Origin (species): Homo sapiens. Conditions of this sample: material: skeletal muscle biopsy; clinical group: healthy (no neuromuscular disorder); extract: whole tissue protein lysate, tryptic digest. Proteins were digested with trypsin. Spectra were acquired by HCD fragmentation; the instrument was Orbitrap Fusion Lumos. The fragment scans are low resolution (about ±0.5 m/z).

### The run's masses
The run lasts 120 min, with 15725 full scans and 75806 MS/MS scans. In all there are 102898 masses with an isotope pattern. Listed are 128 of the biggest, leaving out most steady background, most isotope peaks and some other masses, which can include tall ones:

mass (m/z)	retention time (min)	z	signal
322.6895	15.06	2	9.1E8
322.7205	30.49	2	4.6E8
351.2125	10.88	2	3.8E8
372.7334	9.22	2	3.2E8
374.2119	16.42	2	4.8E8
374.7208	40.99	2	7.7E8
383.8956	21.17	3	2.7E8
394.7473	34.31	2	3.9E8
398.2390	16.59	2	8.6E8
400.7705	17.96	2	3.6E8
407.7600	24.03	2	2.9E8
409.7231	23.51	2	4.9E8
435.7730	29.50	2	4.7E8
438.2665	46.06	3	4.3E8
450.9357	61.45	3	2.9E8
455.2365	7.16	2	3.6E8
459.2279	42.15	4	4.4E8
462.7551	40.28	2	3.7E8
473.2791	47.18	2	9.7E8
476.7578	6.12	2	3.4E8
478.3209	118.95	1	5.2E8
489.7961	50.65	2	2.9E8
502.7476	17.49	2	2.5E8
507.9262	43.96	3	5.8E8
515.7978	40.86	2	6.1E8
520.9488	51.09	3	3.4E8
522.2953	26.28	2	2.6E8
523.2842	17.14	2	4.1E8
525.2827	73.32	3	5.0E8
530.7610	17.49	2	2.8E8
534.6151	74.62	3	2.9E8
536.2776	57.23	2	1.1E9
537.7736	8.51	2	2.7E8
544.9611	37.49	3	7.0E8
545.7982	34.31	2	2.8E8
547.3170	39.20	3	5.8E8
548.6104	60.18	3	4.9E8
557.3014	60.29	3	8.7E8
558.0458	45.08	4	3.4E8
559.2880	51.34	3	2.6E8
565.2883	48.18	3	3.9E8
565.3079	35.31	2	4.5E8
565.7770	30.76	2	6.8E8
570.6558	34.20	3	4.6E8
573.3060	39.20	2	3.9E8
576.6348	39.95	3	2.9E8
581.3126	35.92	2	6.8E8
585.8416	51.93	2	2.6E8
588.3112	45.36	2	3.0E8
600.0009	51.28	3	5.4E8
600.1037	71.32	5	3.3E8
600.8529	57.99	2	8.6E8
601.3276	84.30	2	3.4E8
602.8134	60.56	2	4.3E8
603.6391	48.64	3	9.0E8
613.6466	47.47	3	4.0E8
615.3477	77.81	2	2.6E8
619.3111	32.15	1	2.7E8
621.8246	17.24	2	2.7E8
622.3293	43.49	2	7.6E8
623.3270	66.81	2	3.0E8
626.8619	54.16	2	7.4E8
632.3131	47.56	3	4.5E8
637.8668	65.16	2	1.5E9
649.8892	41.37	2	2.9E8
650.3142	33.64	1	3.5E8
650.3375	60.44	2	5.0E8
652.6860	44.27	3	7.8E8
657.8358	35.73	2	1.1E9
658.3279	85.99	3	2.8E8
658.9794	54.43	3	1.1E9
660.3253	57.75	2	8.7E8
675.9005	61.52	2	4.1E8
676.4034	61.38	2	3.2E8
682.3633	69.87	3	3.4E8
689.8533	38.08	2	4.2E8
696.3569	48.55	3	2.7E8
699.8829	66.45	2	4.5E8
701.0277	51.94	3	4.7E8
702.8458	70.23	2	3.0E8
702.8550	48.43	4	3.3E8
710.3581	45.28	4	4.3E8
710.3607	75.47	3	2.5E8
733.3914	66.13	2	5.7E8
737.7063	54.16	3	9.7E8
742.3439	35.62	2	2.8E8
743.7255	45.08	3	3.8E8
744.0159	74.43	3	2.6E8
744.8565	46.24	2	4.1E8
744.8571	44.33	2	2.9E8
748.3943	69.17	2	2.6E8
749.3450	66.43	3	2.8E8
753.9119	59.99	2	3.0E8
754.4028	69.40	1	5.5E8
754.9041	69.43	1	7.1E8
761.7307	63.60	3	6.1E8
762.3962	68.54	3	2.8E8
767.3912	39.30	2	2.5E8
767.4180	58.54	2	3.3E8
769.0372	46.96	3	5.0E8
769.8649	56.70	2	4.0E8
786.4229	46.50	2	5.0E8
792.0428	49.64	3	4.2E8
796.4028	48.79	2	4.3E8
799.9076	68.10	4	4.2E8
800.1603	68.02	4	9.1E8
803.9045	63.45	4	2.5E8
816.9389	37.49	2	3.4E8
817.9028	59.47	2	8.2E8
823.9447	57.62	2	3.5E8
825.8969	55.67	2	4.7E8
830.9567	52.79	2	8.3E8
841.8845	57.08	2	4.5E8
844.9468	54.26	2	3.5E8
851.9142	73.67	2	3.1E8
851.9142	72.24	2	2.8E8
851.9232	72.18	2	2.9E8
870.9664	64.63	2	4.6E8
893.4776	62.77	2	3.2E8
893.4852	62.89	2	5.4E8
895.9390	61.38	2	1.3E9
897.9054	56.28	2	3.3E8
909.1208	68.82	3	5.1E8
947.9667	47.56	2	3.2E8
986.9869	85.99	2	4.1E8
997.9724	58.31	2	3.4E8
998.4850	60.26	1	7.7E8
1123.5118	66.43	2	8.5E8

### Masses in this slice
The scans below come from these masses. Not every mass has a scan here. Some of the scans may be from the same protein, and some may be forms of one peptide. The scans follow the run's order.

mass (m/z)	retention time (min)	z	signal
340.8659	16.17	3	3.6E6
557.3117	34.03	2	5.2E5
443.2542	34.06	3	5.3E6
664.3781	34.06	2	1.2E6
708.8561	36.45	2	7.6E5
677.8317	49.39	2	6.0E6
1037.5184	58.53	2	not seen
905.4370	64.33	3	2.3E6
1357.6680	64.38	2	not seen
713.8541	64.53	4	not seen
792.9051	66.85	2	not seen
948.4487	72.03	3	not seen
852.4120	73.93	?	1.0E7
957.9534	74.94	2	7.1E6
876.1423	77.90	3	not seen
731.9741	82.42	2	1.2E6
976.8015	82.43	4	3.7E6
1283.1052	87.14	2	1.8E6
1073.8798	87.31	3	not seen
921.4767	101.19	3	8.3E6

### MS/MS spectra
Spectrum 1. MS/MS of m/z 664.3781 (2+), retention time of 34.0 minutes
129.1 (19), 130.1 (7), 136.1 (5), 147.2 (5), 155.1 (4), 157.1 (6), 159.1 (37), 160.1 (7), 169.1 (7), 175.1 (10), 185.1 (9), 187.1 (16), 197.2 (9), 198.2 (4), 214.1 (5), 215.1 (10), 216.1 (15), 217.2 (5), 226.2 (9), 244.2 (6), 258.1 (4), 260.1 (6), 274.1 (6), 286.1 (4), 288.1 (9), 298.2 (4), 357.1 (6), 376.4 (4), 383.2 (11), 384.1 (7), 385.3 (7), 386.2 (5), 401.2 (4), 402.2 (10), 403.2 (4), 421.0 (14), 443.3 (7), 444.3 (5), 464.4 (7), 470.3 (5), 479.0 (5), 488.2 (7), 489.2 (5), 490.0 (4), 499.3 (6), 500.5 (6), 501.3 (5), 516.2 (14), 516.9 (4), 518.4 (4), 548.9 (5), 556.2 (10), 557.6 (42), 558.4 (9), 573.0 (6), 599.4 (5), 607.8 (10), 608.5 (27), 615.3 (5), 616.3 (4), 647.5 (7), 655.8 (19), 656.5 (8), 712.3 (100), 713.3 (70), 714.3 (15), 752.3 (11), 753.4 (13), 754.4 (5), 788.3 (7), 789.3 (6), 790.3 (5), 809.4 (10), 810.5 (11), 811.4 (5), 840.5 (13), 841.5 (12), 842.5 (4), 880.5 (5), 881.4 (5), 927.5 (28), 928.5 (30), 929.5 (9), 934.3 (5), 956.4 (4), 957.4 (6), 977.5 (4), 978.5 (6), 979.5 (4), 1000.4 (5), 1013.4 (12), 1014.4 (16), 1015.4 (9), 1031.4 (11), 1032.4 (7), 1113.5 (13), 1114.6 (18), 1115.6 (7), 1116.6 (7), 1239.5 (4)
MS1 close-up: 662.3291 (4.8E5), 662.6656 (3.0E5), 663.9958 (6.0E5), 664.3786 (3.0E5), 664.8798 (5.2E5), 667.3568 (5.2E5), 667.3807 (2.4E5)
Best hit: ITWSKPNVNLR (prob. 99%)
Source protein: Titin (TTN, Q8WZ42)
Identified fragments: 157.1 [y(1)-H2O] | 159.1 [W immonium] | 175.1 [y(1)] | 187.1 [a(2)] | 197.2 [b(2)-H2O] | 215.1 [b(2)] | 288.1 [y(2)] | 383.2 [b(3)-H2O] | 401.2 [b(3)] | 402.2 [y(3)] | 421.0 [y(7)++] | 470.3 [b(4)-H2O] | 488.2 [b(4)] | 501.3 [y(4)] | 557.6 [y(9)++] | 607.8 [y(10)++] | 615.3 [y(5)] | 616.3 [b(5)] | 712.3 [y(6)] | 809.4 [b(7)-H2O] | 810.5 [b(7)-NH3] | 811.4 [b(7)-NH3 13C] | 840.5 [y(7)] | 927.5 [y(8)] | 1113.5 [y(9)]

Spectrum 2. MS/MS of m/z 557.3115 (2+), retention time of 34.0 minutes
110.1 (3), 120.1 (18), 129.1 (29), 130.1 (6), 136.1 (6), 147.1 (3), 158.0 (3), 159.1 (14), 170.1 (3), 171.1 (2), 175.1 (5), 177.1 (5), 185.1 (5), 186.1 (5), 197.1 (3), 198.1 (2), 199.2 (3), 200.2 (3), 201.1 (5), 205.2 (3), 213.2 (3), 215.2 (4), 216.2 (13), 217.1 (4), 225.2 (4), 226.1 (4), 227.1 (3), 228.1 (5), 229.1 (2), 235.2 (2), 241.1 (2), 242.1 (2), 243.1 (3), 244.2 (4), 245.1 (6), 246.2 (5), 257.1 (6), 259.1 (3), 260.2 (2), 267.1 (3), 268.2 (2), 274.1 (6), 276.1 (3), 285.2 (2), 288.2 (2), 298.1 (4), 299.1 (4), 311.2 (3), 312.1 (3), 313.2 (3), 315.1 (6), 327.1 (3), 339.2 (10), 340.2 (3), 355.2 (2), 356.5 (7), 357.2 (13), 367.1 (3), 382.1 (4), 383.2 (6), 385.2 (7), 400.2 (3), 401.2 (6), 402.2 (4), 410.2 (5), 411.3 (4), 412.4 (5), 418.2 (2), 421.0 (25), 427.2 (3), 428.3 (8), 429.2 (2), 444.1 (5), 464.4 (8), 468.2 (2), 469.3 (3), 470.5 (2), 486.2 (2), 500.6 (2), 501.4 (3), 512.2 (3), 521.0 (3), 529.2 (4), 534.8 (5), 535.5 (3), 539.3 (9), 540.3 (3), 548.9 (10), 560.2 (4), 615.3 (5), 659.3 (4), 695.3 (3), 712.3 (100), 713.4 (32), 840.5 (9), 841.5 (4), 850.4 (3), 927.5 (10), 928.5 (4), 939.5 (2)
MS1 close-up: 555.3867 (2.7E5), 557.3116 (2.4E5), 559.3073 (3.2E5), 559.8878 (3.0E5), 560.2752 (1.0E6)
Relative to scan 1, the neutral mass is about 214.13 Da lighter. The two peak together, so the shorter may have broken off the longer in the ion source. Shared peaks include scan 1's y(1), y(2), y(4), y(5), y(6), y(7), y(7)++ and y(8). Moved by the same mass: scan 1's b(4) to 274.1 (b(2) here).
Best hit: WSKPNVNLR (prob. 99%)
Source protein: Titin (TTN, Q8WZ42)
Identified fragments: 158.0 [y(1)-NH3] | 175.1 [y(1)] | 274.1 [b(2)] | 288.2 [y(2)] | 421.0 [y(7)++] | 501.4 [y(4)] | 615.3 [y(5)] | 712.3 [y(6)] | 713.4 [y(6) 13C] | 840.5 [y(7)] | 841.5 [y(7) 13C] | 927.5 [y(8)] | 928.5 [y(8) 13C] | 939.5 [b(8)]

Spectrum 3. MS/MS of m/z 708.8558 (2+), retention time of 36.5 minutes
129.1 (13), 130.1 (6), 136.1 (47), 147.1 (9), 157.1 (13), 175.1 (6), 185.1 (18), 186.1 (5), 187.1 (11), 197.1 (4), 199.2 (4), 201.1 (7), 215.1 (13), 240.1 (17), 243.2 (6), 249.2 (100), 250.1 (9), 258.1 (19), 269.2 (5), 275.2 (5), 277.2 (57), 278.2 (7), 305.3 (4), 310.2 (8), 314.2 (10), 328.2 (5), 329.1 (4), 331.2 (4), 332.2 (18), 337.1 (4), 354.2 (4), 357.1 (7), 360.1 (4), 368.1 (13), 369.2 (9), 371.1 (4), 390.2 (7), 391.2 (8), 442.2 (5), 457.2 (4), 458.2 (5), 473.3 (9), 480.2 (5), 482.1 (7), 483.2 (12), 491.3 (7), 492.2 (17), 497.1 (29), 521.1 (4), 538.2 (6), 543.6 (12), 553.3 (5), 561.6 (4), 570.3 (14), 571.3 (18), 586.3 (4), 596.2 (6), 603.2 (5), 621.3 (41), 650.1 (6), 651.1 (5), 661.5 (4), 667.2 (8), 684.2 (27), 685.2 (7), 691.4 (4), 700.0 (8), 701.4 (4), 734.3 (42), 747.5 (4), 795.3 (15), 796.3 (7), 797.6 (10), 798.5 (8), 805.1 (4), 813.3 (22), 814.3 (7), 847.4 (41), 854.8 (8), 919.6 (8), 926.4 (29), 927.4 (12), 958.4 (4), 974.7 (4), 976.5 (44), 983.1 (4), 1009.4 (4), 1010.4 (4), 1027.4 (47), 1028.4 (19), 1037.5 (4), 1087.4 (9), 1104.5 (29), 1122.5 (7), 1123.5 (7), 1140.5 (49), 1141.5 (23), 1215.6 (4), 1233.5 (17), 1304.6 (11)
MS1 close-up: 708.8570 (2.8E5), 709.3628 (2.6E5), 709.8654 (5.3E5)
Best hit: YILTLENSC(triox)GKK (prob. 90%)
Source protein: Titin (TTN, Q8WZ42)
Identified fragments: 129.1 [y(1)-H2O] | 147.1 [y(1)] | 249.2 [a(2)] | 258.1 [y(2)-NH3] | 275.2 [y(2)] | 277.2 [b(2)] | 314.2 [y(3)-H2O] | 332.2 [y(3)] | 390.2 [b(3)] | 473.3 [b(4)-H2O] | 483.2 [y(4)] | 491.3 [b(4)] | 553.3 [y(5)-NH3] | 570.3 [y(5)] | 586.3 [b(5)-H2O] | 667.2 [y(6)-NH3] | 684.2 [y(6)] | 685.2 [y(6) 13C] | 795.3 [y(7)-H2O] | 813.3 [y(7)] | 814.3 [y(7) 13C] | 847.4 [b(7)] | 926.4 [y(8)] | 927.4 [y(8) 13C] | 1009.4 [y(9)-H2O] | 1027.4 [y(9)] | 1028.4 [y(9) 13C] | 1122.5 [y(10)-H2O] | 1123.5 [y(10)-NH3] | 1140.5 [y(10)] | 1141.5 [y(10) 13C]

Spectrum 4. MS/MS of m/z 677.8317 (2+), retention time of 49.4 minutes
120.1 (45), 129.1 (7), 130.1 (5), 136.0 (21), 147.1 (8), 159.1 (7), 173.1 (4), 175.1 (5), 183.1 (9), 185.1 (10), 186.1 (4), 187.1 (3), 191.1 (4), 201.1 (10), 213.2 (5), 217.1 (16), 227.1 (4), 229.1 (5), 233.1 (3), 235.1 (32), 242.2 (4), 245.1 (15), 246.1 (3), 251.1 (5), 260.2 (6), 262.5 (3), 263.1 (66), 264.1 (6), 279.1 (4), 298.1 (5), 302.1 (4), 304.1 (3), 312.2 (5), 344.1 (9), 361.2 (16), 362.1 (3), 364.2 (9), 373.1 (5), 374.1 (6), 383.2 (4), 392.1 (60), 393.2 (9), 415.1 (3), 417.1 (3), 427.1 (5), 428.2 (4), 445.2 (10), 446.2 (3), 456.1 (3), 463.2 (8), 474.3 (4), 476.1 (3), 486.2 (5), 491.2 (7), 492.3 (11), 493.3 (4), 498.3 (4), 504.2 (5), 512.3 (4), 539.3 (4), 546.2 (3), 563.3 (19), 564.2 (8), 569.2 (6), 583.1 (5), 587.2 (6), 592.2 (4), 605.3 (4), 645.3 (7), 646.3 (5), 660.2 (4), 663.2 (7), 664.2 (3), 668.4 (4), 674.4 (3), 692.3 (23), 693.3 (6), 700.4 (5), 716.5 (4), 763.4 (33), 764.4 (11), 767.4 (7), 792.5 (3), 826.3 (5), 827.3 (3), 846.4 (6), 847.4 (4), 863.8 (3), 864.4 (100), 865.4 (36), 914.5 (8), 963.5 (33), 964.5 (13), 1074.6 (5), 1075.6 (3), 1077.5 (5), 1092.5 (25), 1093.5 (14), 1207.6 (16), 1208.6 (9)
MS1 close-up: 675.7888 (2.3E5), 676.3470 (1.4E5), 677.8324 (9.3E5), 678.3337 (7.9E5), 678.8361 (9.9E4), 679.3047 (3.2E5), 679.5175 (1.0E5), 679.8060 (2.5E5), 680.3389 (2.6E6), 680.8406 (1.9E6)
Best hit: FDEVTAEAMTLK (prob. 99%)
Source protein: Titin (TTN, Q8WZ42)
Identified fragments: 129.1 [y(1)-H2O] | 147.1 [y(1)] | 235.1 [a(2)] | 242.2 [y(2)-H2O] | 245.1 [b(2)-H2O] | 260.2 [y(2)] | 263.1 [b(2)] | 344.1 [y(3)-NH3] | 361.2 [y(3)] | 362.1 [y(3) 13C] | 364.2 [a(3)] | 374.1 [b(3)-H2O] | 392.1 [b(3)] | 393.2 [b(3) 13C] | 463.2 [a(4)] | 474.3 [y(4)-H2O] | 491.2 [b(4)] | 492.3 [y(4)] | 493.3 [y(4) 13C] | 563.3 [y(5)] | 592.2 [b(5)] | 645.3 [b(6)-H2O] | 663.2 [b(6)] | 664.2 [b(6) 13C] | 674.4 [y(6)-H2O] | 692.3 [y(6)] | 693.3 [y(6) 13C] | 763.4 [y(7)] | 764.4 [y(7) 13C] | 846.4 [y(8)-H2O] | 864.4 [y(8)] | 865.4 [y(8) 13C] | 963.5 [y(9)] | 964.5 [y(9) 13C] | 1074.6 [y(10)-H2O] | 1092.5 [y(10)] | 1093.5 [y(10) 13C] | 1207.6 [y(11)]

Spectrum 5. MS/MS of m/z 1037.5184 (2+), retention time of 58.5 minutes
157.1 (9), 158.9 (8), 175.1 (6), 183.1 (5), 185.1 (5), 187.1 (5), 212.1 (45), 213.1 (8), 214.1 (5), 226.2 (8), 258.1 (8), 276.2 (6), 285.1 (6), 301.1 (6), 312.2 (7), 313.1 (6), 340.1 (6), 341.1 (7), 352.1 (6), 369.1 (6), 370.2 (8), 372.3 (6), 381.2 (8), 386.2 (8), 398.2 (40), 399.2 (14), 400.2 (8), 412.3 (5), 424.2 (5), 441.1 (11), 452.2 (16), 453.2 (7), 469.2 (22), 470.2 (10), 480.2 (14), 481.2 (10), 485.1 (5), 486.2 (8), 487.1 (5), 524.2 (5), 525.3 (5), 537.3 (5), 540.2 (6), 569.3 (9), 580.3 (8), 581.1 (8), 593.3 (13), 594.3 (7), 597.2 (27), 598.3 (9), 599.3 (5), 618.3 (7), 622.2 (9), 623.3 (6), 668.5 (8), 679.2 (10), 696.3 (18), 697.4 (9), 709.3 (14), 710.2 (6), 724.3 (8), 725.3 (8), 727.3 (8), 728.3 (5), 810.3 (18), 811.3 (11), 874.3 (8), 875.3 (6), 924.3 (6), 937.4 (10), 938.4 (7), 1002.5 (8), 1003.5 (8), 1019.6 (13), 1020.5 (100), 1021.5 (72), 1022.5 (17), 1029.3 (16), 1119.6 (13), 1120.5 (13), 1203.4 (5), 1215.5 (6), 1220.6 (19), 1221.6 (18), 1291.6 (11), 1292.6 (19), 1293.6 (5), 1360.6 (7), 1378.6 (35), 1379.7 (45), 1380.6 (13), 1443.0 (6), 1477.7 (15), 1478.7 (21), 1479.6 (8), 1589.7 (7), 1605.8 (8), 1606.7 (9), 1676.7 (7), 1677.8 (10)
Best hit: PNWAQVSATVPITSC(cam)SVEK (prob. 98%)
Source protein: Titin (TTN, Q8WZ42)
Identified fragments: 158.9 [W immonium] | 212.1 [b(2)] | 258.1 [y(2)-H2O] | 276.2 [y(2)] | 370.2 [a(3)] | 381.2 [b(3)-NH3] | 398.2 [b(3)] | 399.2 [b(3) 13C] | 441.1 [a(4)] | 452.2 [b(4)-NH3] | 469.2 [b(4)] | 569.3 [a(5)] | 580.3 [b(5)-NH3] | 597.2 [b(5)] | 598.3 [b(5) 13C] | 622.2 [y(5)] | 668.5 [a(6)] | 679.2 [b(6)-NH3] | 696.3 [b(6)] | 697.4 [b(6) 13C] | 709.3 [y(6)] | 710.2 [y(6) 13C] | 810.3 [y(7)] | 811.3 [y(7) 13C] | 937.4 [b(9)-H2O] | 1002.5 [y(9)-H2O] | 1020.5 [y(9)] | 1021.5 [y(9) 13C] | 1119.6 [y(10)] | 1220.6 [y(11)] | 1221.6 [y(11) 13C] | 1291.6 [y(12)] | 1360.6 [y(13)-H2O] | 1378.6 [y(13)] | 1477.7 [y(14)] | 1605.8 [y(15)] | 1606.7 [y(15) 13C]

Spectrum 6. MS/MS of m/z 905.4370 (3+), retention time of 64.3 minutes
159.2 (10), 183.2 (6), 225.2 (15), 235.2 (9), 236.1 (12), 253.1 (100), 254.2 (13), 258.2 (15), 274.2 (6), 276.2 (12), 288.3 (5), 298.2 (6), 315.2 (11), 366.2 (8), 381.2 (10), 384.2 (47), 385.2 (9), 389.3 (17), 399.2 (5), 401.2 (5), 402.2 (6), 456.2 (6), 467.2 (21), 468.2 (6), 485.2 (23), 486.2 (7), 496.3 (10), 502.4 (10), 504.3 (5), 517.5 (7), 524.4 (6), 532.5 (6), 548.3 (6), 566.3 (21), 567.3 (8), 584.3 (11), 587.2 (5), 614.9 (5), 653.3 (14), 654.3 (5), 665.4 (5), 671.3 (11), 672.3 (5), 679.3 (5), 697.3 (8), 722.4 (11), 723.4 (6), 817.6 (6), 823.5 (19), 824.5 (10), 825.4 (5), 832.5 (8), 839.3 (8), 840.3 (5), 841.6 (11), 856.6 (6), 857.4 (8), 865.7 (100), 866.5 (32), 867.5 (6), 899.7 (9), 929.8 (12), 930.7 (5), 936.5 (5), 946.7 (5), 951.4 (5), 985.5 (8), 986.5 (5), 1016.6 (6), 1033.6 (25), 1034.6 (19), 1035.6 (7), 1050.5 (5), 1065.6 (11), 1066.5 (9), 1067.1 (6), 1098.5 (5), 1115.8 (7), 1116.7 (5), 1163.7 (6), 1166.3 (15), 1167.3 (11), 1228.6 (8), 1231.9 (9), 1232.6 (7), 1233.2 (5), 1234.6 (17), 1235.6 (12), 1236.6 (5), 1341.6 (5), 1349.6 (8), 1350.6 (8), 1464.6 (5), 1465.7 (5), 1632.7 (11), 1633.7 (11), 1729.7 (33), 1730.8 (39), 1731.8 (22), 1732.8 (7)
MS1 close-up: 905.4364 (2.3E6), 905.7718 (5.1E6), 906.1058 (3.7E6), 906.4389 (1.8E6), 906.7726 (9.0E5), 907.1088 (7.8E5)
Best hit: DHMTVSWKPPADDGGSPITGYLLEK (prob. 90%)
Source protein: Titin (TTN, Q8WZ42)
Identified fragments: 159.2 [W immonium] | 225.2 [a(2)] | 235.2 [b(2)-H2O] | 253.1 [b(2)] | 258.2 [y(2)-H2O] | 276.2 [y(2)] | 366.2 [b(3)-H2O] | 384.2 [b(3)] | 385.2 [b(3) 13C] | 389.3 [y(3)] | 467.2 [b(4)-H2O] | 468.2 [b(4)-H2O 13C] | 485.2 [b(4)] | 486.2 [b(4) 13C] | 502.4 [y(4)] | 517.5 [y(9)++] | 566.3 [b(5)-H2O] | 567.3 [b(5)-H2O 13C] | 584.3 [b(5)] | 653.3 [b(6)-H2O] | 654.3 [b(6)-H2O 13C] | 665.4 [y(5)] | 671.3 [b(6)] | 672.3 [b(6) 13C] | 722.4 [y(6)] | 723.4 [y(6) 13C] | 823.5 [y(7)] | 824.5 [y(7) 13C] | 832.5 [b(16)-H2O++] | 839.3 [b(7)-H2O] | 840.3 [b(7)-H2O 13C] | 841.6 [b(16)++] | 857.4 [b(7)] | 865.7 [y(17)++] | 899.7 [p-H2O+++] | 929.8 [y(18)++] | 936.5 [y(8)] | 946.7 [b(18)++] | 985.5 [b(8)] | 986.5 [b(8) 13C] | 1033.6 [y(9)] | 1034.6 [y(9) 13C] | 1115.8 [y(21)++] | 1163.7 [b(22)++] | 1166.3 [y(22)++] | 1231.9 [y(23)++] | 1232.6 [b(11)-H2O] | 1234.6 [y(12)] | 1235.6 [y(12) 13C] | 1349.6 [y(13)] | 1350.6 [y(13) 13C] | 1632.7 [y(16)] | 1633.7 [y(16) 13C] | 1729.7 [y(17)] | 1730.8 [y(17) 13C]

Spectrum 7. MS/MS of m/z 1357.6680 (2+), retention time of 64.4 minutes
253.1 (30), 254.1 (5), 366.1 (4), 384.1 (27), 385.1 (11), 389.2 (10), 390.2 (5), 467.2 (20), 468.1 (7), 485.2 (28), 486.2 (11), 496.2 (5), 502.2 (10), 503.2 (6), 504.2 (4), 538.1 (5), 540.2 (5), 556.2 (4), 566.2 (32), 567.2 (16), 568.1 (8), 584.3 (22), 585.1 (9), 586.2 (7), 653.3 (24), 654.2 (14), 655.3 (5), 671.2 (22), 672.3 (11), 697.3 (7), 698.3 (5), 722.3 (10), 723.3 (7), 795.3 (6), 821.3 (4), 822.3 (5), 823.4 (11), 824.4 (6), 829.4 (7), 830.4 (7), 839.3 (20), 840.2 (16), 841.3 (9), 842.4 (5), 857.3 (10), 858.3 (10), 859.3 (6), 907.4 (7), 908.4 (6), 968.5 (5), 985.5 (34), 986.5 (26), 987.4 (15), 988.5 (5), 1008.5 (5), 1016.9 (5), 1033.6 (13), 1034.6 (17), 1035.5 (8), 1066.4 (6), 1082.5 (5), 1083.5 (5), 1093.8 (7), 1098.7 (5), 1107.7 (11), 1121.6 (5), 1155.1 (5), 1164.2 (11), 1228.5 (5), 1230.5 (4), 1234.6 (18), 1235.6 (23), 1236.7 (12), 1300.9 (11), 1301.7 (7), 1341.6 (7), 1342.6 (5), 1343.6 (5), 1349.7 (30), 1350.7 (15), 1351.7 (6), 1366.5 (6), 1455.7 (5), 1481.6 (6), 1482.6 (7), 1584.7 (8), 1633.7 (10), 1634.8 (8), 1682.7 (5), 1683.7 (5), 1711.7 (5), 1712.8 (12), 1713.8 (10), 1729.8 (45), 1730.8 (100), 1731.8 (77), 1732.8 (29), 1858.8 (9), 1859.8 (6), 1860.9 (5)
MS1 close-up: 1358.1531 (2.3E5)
The same neutral mass as scan 6, at another charge and at about the same time. Recurring here: scan 6's y(3), y(4), y(6), y(7), y(9), y(12), y(13) and y(17).
Best hit: DHMTVSWKPPADDGGSPITGYLLEK (prob. 90%)
Source protein: Titin (TTN, Q8WZ42)
Identified fragments: 253.1 [b(2)] | 366.1 [b(3)-H2O] | 384.1 [b(3)] | 389.2 [y(3)] | 467.2 [b(4)-H2O] | 485.2 [b(4)] | 486.2 [b(4) 13C] | 502.2 [y(4)] | 556.2 [a(5)] | 566.2 [b(5)-H2O] | 567.2 [b(5)-H2O 13C] | 584.3 [b(5)] | 585.1 [b(5) 13C] | 653.3 [b(6)-H2O] | 671.2 [b(6)] | 672.3 [b(6) 13C] | 722.3 [y(6)] | 823.4 [y(7)] | 824.4 [y(7) 13C] | 829.4 [a(7)] | 839.3 [b(7)-H2O] | 857.3 [b(7)] | 968.5 [b(8)-NH3] | 985.5 [b(8)] | 986.5 [b(8) 13C] | 1033.6 [y(9)] | 1082.5 [b(9)] | 1234.6 [y(12)] | 1349.7 [y(13)] | 1350.7 [y(13) 13C] | 1712.8 [y(17)-NH3] | 1713.8 [y(17)-NH3 13C] | 1729.8 [y(17)]

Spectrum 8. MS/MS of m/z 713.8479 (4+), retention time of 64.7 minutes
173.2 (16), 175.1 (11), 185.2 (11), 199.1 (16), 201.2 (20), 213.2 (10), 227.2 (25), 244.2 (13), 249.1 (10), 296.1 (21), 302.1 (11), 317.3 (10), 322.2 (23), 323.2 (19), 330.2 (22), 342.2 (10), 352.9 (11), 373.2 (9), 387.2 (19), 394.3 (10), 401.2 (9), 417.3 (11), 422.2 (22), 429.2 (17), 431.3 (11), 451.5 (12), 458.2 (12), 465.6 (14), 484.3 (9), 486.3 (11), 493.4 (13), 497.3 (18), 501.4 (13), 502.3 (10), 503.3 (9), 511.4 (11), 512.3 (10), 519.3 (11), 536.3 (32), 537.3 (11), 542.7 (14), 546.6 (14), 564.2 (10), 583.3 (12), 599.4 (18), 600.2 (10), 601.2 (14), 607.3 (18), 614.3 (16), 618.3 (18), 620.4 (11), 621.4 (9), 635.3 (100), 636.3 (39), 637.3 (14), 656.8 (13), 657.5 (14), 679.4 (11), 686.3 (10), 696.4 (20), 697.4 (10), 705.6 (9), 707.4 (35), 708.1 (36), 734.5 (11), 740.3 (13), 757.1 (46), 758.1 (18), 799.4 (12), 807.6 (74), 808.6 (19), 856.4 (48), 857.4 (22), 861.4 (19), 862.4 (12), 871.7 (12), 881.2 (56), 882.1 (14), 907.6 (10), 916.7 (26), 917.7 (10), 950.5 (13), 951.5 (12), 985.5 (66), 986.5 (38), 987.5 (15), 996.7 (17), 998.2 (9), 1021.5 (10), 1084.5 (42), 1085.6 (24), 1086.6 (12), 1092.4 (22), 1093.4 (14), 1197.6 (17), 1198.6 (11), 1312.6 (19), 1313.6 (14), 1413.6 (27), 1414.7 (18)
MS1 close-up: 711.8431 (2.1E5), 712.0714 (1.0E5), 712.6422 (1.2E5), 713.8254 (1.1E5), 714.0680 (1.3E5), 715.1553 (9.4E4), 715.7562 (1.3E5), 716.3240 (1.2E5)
Best hit: ANHVNVPEC(cam)AFTVTDLVEGGKYEFR (prob. 99%)
Source protein: Titin (TTN, Q8WZ42)
Identified fragments: 175.1 [y(1)] | 322.2 [y(2)] | 422.2 [b(4)] | 431.3 [b(8)++] | 493.4 [y(8)++] | 511.4 [b(9)++] | 519.3 [b(5)-NH3] | 536.3 [b(5)] | 537.3 [b(5) 13C] | 599.4 [y(10)++] | 607.3 [a(6)] | 614.3 [y(4)] | 618.3 [b(6)-NH3] | 620.4 [b(11)++] | 635.3 [b(6)] | 636.3 [b(6) 13C] | 656.8 [y(11)++] | 707.4 [y(12)++] | 757.1 [y(13)++] | 799.4 [y(6)] | 807.6 [y(14)++] | 856.4 [y(7)] | 857.4 [y(7) 13C] | 861.4 [b(8)] | 862.4 [b(8) 13C] | 881.2 [y(15)++] | 916.7 [y(16)++] | 985.5 [y(8)] | 986.5 [y(8) 13C] | 996.7 [y(17)++] | 1021.5 [b(9)] | 1084.5 [y(9)] | 1085.6 [y(9) 13C] | 1092.4 [b(10)] | 1093.4 [b(10) 13C] | 1197.6 [y(10)] | 1198.6 [y(10) 13C] | 1312.6 [y(11)] | 1313.6 [y(11) 13C] | 1413.6 [y(12)] | 1414.7 [y(12) 13C]

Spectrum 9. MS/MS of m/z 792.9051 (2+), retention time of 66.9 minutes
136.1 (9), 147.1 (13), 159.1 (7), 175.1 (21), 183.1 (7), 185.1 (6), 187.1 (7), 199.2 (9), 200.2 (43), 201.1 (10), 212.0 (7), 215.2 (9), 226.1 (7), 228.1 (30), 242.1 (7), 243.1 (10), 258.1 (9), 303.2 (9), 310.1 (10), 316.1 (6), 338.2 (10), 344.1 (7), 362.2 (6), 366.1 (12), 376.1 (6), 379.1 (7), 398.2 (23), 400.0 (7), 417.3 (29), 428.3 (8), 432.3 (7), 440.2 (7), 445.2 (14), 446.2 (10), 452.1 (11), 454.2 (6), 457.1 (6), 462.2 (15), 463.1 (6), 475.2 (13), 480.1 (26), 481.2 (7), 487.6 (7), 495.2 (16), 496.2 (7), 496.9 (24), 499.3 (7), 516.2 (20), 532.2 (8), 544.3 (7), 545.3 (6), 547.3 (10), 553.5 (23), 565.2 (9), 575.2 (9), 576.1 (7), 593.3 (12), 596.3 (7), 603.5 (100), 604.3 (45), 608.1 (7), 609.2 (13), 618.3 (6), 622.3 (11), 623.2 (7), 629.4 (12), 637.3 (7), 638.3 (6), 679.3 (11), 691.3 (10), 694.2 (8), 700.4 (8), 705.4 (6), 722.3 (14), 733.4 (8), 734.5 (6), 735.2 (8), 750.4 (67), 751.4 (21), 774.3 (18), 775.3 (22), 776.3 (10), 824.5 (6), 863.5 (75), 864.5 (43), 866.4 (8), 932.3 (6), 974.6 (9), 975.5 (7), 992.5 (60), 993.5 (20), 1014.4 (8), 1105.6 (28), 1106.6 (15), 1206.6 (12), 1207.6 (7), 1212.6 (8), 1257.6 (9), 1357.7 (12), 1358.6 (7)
Best hit: NLC(triox)TLELFSVNRK (prob. 90%)
Source protein: Titin (TTN, Q8WZ42)
Identified fragments: 147.1 [y(1)] | 200.2 [a(2)] | 228.1 [b(2)] | 303.2 [y(2)] | 362.2 [b(3)-NH3] | 379.1 [b(3)] | 417.3 [y(3)] | 432.3 [y(7)++] | 452.1 [a(4)] | 462.2 [b(4)-H2O] | 480.1 [b(4)] | 481.2 [b(4) 13C] | 496.9 [y(8)++] | 499.3 [y(4)-NH3] | 516.2 [y(4)] | 553.5 [y(9)++] | 565.2 [a(5)] | 575.2 [b(5)-H2O] | 593.3 [b(5)] | 603.5 [y(5)] | 604.3 [y(5) 13C] | 679.3 [y(11)++] | 694.2 [a(6)] | 722.3 [b(6)] | 733.4 [y(6)-NH3] | 750.4 [y(6)] | 751.4 [y(6) 13C] | 863.5 [y(7)] | 864.5 [y(7) 13C] | 992.5 [y(8)] | 993.5 [y(8) 13C] | 1105.6 [y(9)] | 1106.6 [y(9) 13C] | 1206.6 [y(10)] | 1207.6 [y(10) 13C] | 1357.7 [y(11)] | 1358.6 [y(11) 13C]

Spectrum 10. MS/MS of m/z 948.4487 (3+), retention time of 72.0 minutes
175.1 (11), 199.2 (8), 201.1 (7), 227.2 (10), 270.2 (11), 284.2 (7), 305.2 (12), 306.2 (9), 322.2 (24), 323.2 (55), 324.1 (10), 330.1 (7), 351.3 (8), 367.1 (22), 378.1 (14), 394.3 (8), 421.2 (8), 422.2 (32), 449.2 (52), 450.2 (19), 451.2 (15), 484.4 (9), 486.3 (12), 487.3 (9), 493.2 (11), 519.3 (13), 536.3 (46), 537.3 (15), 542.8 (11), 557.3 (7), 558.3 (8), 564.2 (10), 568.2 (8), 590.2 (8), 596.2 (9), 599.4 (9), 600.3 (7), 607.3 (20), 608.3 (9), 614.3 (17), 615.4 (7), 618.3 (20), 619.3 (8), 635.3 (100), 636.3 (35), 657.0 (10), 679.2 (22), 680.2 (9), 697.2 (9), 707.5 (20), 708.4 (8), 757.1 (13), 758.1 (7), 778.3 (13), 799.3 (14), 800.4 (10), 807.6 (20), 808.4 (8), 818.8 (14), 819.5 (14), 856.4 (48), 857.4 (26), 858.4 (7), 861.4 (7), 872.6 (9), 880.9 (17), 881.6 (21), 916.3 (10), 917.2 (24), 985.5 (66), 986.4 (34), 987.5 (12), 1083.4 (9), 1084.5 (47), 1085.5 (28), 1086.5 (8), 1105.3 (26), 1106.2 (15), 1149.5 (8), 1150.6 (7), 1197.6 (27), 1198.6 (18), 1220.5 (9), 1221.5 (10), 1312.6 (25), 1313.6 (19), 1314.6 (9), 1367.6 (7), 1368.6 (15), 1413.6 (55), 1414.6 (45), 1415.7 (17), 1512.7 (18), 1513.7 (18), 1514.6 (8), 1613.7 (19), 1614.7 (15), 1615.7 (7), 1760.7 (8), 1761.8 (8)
Relative to scan 8, the neutral mass is about 9.04 Da lighter. Shared peaks include scan 8's y(10)++, y(11), y(11)++, y(12), y(12)++, y(13)++, y(14)++ and y(16)++. Moved by the same mass: scan 8's b(10) to 1083.4.
Best hit: ANHVNVPEC(triox)AFTVTDLVEGGKYEFR (prob. 90%)
Source protein: Titin (TTN, Q8WZ42)
Identified fragments: 175.1 [y(1)] | 305.2 [b(3)-H2O or y(2)-NH3] | 322.2 [y(2)] | 323.2 [b(3)] | 367.1 [b(7)++] | 394.3 [a(4)] | 422.2 [b(4)] | 451.2 [y(3)] | 493.2 [y(8)++] | 519.3 [b(5)-NH3] | 536.3 [b(5)] | 537.3 [b(5) 13C] | 596.2 [y(4)-H2O] | 599.4 [y(10)++] | 607.3 [a(6)] | 614.3 [y(4)] | 615.4 [y(4) 13C] | 618.3 [b(6)-NH3] | 619.3 [b(6)-NH3 13C] | 635.3 [b(6)] | 636.3 [b(6) 13C] | 657.0 [y(11)++] | 707.5 [y(12)++] | 757.1 [y(13)++] | 799.3 [y(6)] | 807.6 [y(14)++] | 856.4 [y(7)] | 857.4 [y(7) 13C] | 861.4 [b(8)] | 880.9 [y(15)++ or b(16)++] | 916.3 [y(16)++] | 985.5 [y(8)] | 986.4 [y(8) 13C] | 1083.4 [b(10)] | 1084.5 [y(9)] | 1085.5 [y(9) 13C] | 1105.3 [y(19)++] | 1197.6 [y(10)] | 1198.6 [y(10) 13C] | 1312.6 [y(11)] | 1313.6 [y(11) 13C] | 1413.6 [y(12)] | 1414.6 [y(12) 13C] | 1512.7 [y(13)] | 1613.7 [y(14)] | 1614.7 [y(14) 13C] | 1760.7 [y(15)] | 1761.8 [y(15) 13C]

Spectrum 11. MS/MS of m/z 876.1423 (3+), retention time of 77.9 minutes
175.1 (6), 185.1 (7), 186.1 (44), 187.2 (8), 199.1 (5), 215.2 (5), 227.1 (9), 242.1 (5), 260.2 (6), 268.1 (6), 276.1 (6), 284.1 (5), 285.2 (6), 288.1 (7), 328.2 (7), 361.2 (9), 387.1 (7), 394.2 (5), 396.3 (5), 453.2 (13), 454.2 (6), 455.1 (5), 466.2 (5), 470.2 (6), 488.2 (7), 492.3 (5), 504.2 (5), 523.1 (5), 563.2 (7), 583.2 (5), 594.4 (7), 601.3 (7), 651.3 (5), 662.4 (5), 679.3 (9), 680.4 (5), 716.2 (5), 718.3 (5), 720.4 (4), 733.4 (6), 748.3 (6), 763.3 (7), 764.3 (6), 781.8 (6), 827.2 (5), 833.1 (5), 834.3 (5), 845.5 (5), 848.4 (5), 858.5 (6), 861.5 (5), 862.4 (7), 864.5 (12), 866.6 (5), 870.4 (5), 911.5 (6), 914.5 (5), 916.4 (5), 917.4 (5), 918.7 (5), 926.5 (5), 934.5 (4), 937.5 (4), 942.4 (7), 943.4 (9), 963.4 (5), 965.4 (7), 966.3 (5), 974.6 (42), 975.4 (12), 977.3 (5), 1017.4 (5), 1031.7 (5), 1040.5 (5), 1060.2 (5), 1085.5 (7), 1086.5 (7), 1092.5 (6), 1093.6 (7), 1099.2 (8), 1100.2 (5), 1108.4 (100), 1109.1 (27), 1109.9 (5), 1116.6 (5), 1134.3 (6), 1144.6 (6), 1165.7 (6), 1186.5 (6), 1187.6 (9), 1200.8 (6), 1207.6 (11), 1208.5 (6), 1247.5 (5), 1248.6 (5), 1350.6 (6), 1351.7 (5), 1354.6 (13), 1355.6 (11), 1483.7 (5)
Compared with scan 4, this peptide measures about 1271.76 Da heavier. The peaks in common include that scan's y(2), y(3), y(5), y(7), y(8), y(9), y(10) and y(11).
Best hit: (fo)-VVGKPGIPTGPIKFDEVTAEAMTLK (prob. 75%)
Source protein: Titin (TTN, Q8WZ42), if the peptide is right
Identified fragments: 199.1 [a(2)] | 227.1 [b(2)] | 242.1 [y(2)-H2O] | 260.2 [y(2)] | 284.1 [b(3)] | 361.2 [y(3)] | 394.2 [b(4)-H2O] | 563.2 [y(5)] | 662.4 [b(7)-NH3] | 679.3 [b(7)] | 680.4 [b(7) 13C] | 763.3 [y(7)] | 864.5 [y(8)] | 934.5 [b(10)] | 963.4 [y(9)] | 974.6 [y(18)++] | 1092.5 [y(10)] | 1108.4 [y(21)++] | 1144.6 [b(12)] | 1207.6 [y(11)] | 1208.5 [y(11) 13C] | 1354.6 [y(12)] | 1355.6 [y(12) 13C]

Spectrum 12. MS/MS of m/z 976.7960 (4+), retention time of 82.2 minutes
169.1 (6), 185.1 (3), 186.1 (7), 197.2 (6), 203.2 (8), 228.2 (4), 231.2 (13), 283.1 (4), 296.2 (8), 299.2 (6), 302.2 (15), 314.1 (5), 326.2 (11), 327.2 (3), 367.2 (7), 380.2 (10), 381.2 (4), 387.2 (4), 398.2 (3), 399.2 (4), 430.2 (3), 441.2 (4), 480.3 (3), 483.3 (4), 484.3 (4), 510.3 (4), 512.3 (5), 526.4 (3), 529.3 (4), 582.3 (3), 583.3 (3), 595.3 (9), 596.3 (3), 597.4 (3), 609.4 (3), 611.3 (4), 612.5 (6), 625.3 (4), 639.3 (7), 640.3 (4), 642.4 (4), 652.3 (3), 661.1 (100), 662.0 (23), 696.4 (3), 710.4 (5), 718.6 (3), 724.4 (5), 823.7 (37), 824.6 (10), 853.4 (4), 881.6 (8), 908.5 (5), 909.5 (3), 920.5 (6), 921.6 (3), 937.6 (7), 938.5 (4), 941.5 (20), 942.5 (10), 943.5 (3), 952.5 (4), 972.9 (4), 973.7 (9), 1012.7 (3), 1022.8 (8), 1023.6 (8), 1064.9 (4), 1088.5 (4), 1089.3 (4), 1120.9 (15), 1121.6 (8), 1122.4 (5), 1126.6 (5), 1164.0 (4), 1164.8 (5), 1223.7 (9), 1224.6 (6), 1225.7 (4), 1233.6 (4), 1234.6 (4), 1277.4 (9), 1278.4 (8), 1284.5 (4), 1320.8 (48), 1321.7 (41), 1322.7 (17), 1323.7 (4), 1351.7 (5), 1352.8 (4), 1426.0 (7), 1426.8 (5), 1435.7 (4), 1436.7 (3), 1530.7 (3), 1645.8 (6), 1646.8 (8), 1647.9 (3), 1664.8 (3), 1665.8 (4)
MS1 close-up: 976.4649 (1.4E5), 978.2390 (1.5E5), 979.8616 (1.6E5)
Best hit: VMAINLAGVGKPSLPSEPVVALDPIDPPGKPEVINITR (prob. 99%)
Source protein: Titin (TTN, Q8WZ42)
Identified fragments: 203.2 [a(2)] | 231.2 [b(2)] | 302.2 [b(3)] | 387.2 [a(4)] | 512.3 [b(5)-NH3] | 529.3 [b(5)] | 625.3 [b(6)-NH3] | 642.4 [b(6)] | 661.1 [y(12)++] | 696.4 [b(7)-NH3] | 823.7 [y(15)++] | 908.5 [b(10)-H2O] | 941.5 [y(8)] | 942.5 [y(8) 13C] | 1022.8 [y(19)++] | 1120.9 [y(21)++] | 1126.6 [y(10)] | 1223.7 [y(11)] | 1224.6 [y(11) 13C] | 1277.4 [y(24)++] | 1320.8 [y(12)] | 1321.7 [y(12) 13C] | 1351.7 [b(14)] | 1352.8 [b(14) 13C] | 1426.0 [y(27)++] | 1645.8 [y(15)]

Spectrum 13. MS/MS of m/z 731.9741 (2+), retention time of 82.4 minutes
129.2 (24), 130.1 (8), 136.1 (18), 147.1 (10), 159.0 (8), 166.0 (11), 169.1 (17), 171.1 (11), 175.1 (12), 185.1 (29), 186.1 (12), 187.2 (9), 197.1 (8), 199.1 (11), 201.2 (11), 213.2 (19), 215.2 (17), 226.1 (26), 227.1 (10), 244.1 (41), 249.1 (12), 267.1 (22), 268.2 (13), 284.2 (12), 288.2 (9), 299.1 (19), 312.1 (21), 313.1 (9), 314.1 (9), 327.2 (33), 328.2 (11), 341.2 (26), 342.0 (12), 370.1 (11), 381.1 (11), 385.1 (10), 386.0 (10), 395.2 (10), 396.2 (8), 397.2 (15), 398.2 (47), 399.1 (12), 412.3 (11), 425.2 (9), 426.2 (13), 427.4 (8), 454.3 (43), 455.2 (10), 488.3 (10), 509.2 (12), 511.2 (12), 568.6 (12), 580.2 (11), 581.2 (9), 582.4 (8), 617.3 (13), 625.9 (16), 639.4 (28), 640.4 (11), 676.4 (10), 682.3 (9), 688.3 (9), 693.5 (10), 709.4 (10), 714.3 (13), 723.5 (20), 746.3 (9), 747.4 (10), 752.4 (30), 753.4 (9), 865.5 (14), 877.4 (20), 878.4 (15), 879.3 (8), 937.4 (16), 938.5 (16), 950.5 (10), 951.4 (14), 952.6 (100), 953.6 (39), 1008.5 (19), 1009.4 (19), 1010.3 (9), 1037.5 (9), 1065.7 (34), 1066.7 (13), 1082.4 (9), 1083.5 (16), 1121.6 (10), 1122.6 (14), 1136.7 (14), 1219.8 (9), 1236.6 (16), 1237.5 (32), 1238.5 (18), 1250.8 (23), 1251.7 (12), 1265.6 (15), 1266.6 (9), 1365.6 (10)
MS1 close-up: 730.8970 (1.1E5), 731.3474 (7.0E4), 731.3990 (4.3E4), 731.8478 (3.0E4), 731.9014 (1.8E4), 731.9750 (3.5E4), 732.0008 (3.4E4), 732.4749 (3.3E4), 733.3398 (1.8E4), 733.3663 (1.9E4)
Best hit: VLNAISILGKPLPK (prob. 99%)
Source protein: Titin (TTN, Q8WZ42)
Identified fragments: 147.1 [y(1)] | 185.1 [a(2)] | 213.2 [b(2)] | 226.1 [y(2)-H2O] | 244.1 [y(2)] | 299.1 [a(3)] | 327.2 [b(3)] | 370.1 [a(4)] | 381.1 [b(4)-NH3] | 398.2 [b(4)] | 399.1 [b(4) 13C] | 454.3 [y(4)] | 455.2 [y(4) 13C] | 511.2 [b(5)] | 580.2 [b(6)-H2O] | 582.4 [y(5)] | 625.9 [y(12)++] | 639.4 [y(6)] | 640.4 [y(6) 13C] | 693.5 [b(7)-H2O] | 752.4 [y(7)] | 753.4 [y(7) 13C] | 865.5 [y(8)] | 952.6 [y(9)] | 953.6 [y(9) 13C] | 1065.7 [y(10)] | 1066.7 [y(10) 13C] | 1136.7 [y(11)] | 1219.8 [b(12)] | 1250.8 [y(12)] | 1251.7 [y(12) 13C]

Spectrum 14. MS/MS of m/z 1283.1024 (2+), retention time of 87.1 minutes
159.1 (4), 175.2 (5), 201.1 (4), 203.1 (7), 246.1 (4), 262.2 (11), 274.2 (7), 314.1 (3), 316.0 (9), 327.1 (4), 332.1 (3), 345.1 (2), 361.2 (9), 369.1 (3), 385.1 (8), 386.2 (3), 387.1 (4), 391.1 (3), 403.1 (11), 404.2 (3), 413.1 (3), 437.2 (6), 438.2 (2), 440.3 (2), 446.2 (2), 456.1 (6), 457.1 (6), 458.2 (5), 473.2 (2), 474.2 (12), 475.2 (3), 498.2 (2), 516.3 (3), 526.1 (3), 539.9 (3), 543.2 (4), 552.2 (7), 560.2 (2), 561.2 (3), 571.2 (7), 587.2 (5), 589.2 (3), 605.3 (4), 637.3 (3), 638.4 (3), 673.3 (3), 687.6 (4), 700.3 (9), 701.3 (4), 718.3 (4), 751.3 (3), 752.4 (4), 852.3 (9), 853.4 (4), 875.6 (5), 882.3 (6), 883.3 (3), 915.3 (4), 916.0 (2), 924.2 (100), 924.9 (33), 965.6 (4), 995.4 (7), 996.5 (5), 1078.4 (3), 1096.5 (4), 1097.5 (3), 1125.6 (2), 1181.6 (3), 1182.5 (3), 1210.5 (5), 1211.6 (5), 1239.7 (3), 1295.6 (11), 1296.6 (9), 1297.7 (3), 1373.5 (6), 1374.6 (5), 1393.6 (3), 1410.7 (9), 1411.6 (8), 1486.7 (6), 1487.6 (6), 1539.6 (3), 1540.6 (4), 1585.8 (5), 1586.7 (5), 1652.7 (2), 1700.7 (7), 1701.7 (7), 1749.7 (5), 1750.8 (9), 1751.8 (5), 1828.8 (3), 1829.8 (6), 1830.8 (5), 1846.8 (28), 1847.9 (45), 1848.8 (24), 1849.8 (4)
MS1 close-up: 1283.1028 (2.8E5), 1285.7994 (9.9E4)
Best hit: AMLSWEPPLEDGGSEITN(deam)YIVDK (prob. 45%)
Source protein: Titin (TTN, Q8WZ42), if the peptide is right
Identified fragments: 159.1 [W immonium] | 203.1 [b(2)] | 262.2 [y(2)] | 316.0 [b(3)] | 361.2 [y(3)] | 385.1 [b(4)-H2O] | 403.1 [b(4)] | 404.2 [b(4) 13C] | 474.2 [y(4)] | 475.2 [y(4) 13C] | 561.2 [a(5)] | 571.2 [b(5)-H2O] | 589.2 [b(5)] | 637.3 [y(5)] | 700.3 [b(6)-H2O] | 701.3 [b(6)-H2O 13C] | 718.3 [b(6)] | 752.4 [y(6)] | 924.2 [y(17)++] | 1125.6 [y(20)++] | 1239.7 [y(11)] | 1296.6 [y(12)] | 1297.7 [y(12) 13C] | 1393.6 [y(13)-H2O] | 1411.6 [y(13)] | 1540.6 [y(14)] | 1750.8 [y(16)] | 1751.8 [y(16) 13C] | 1829.8 [y(17)-H2O] | 1847.9 [y(17)] | 1848.8 [y(17) 13C]

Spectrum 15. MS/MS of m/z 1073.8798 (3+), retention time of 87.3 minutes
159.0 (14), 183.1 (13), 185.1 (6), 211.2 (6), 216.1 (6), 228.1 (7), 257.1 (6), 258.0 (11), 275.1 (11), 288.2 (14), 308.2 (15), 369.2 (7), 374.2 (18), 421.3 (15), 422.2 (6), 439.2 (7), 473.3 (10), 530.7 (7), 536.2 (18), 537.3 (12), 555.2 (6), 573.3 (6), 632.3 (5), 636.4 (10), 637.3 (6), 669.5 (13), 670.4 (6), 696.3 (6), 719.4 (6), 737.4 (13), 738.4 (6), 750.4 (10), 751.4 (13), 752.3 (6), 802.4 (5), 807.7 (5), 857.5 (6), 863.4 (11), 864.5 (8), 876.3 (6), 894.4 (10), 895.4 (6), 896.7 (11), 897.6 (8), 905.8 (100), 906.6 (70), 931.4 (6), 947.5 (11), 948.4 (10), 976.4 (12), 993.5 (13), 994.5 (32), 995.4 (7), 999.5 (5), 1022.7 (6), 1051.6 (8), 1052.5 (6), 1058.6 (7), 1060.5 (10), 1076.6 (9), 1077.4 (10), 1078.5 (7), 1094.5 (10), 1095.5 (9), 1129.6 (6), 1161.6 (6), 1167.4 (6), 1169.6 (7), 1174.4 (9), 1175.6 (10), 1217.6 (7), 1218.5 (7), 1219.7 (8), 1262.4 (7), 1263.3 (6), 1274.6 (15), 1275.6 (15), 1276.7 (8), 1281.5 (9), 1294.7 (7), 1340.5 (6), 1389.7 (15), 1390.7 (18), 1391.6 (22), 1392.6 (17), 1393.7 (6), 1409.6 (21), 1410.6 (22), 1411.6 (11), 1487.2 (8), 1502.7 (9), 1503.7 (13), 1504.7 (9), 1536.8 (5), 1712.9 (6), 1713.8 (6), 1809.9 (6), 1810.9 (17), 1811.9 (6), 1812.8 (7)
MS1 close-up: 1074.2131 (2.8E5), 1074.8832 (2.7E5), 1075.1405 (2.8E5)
Best hit: EISKDSAYVTWEPPIIDGGSPIIN(deam)YVVQK (prob. 80%)
Source protein: Titin (TTN, Q8WZ42), if the peptide is right
Identified fragments: 159.0 [W immonium] | 257.1 [y(2)-H2O] | 258.0 [y(2)-NH3] | 275.1 [y(2)] | 374.2 [y(3)] | 473.3 [y(4)] | 555.2 [b(5)-H2O] | 573.3 [b(5)] | 636.4 [y(5)] | 637.3 [y(5) 13C] | 751.4 [y(6)] | 802.4 [b(14)++] | 857.5 [y(16)++] | 876.3 [b(8)-H2O] | 894.4 [b(8)] | 895.4 [b(8) 13C] | 905.8 [y(17)++] | 976.4 [b(9)-NH3] | 993.5 [b(9)] | 1077.4 [b(10)-NH3] | 1078.5 [b(10)-NH3 13C] | 1094.5 [b(10)] | 1161.6 [y(10)] | 1169.6 [b(22)-H2O++] | 1218.5 [y(11)] | 1275.6 [y(12)] | 1276.7 [y(12) 13C] | 1390.7 [y(13)] | 1391.6 [b(12)-H2O] | 1409.6 [b(12)] | 1410.6 [b(12) 13C] | 1503.7 [y(14)] | 1504.7 [y(14) 13C] | 1536.8 [y(28)-H2O++] | 1810.9 [y(17)]

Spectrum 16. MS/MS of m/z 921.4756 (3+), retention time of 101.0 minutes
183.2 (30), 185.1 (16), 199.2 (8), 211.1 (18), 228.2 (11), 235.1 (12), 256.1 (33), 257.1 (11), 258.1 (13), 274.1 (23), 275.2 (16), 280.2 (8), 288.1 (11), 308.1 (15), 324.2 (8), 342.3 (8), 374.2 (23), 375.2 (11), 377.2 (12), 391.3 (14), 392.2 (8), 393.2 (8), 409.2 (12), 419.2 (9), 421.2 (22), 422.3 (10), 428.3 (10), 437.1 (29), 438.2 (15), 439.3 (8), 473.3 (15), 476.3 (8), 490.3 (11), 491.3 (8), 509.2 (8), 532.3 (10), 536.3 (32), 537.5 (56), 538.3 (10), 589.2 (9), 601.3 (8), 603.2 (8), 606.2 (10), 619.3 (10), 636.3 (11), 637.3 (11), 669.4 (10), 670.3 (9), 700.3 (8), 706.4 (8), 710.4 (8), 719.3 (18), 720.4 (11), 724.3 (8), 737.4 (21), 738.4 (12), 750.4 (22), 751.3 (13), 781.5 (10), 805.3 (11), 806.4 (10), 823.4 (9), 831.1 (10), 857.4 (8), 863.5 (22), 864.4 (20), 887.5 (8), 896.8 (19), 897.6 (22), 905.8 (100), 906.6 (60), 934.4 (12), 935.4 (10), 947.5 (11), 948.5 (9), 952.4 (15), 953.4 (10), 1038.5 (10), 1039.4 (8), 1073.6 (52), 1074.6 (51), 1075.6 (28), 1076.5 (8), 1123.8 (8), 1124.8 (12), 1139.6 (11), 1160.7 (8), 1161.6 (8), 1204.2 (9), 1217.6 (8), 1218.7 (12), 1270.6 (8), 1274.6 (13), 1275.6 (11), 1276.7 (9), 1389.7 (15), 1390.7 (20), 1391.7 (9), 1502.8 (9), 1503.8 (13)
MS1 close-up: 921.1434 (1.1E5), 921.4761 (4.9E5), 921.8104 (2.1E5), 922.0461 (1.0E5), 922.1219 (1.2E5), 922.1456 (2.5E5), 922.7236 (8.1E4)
Best hit: DSAYVTWEPPIIDGGSPIINYVVQK picked at isotope +1 (prob. 85%)
Source protein: Titin (TTN, Q8WZ42)
Identified fragments: 185.1 [b(2)-H2O] | 256.1 [b(3)-H2O] | 258.1 [y(2)-NH3] | 274.1 [b(3)] | 275.2 [y(2)] | 374.2 [y(3)] | 409.2 [a(4)] | 419.2 [b(4)-H2O] | 437.1 [b(4)] | 473.3 [y(4)] | 536.3 [b(5)] | 537.5 [y(9)++] | 619.3 [b(6)-H2O or y(5)-NH3] | 636.3 [y(5)] | 750.4 [y(6)] | 751.3 [y(6) 13C] | 823.4 [b(7)] | 857.4 [y(16)++] | 863.5 [y(7)] | 905.8 [y(17)++] | 934.4 [b(8)-H2O] | 952.4 [b(8)] | 953.4 [b(8) 13C] | 1073.6 [y(9)] | 1160.7 [y(10)] | 1217.6 [y(11)] | 1274.6 [y(12)] | 1275.6 [y(12) 13C] | 1389.7 [y(13)] | 1502.8 [y(14)]

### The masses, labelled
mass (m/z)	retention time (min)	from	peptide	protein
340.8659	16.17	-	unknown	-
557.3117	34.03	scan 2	WSKPNVNLR	TTN
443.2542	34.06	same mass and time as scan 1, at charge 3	ITWSKPNVNLR	TTN
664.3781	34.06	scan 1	ITWSKPNVNLR	TTN
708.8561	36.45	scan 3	YILTLENSC(triox)GKK	TTN
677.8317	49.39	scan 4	FDEVTAEAMTLK	TTN
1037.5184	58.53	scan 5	PNWAQVSATVPITSC(cam)SVEK	TTN
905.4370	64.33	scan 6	DHMTVSWKPPADDGGSPITGYLLEK	TTN
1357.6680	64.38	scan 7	DHMTVSWKPPADDGGSPITGYLLEK	TTN
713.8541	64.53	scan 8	ANHVNVPEC(cam)AFTVTDLVEGGKYEFR	TTN
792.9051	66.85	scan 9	NLC(triox)TLELFSVNRK	TTN
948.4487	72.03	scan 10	ANHVNVPEC(triox)AFTVTDLVEGGKYEFR	TTN
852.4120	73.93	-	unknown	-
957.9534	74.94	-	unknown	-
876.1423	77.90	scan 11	(fo)-VVGKPGIPTGPIKFDEVTAEAMTLK (uncertain)	TTN, if the peptide is right
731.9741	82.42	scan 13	VLNAISILGKPLPK	TTN
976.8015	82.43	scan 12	VMAINLAGVGKPSLPSEPVVALDPIDPPGKPEVINITR	TTN
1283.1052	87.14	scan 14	AMLSWEPPLEDGGSEITN(deam)YIVDK (only a guess)	TTN, if the peptide is right
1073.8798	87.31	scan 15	EISKDSAYVTWEPPIIDGGSPIIN(deam)YVVQK (uncertain)	TTN, if the peptide is right
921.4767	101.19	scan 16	DSAYVTWEPPIIDGGSPIINYVVQK picked at isotope +1	TTN

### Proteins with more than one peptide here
- Scans 1, 2, 3, 4, 5, 6, 7, 8, 9, 10, 12, 13 and 16: 11 peptides of Titin (TTN, Q8WZ42). These scans cover residues 20276-20288, 20360-20378, 20429-20453, 20652-20662, 20691-20702, 20728-20752, 21012-21023, 21177-21214, 21250-21274 and 21324-21337 of its 34350 residues. Scans 11, 14 and 15 may belong here too.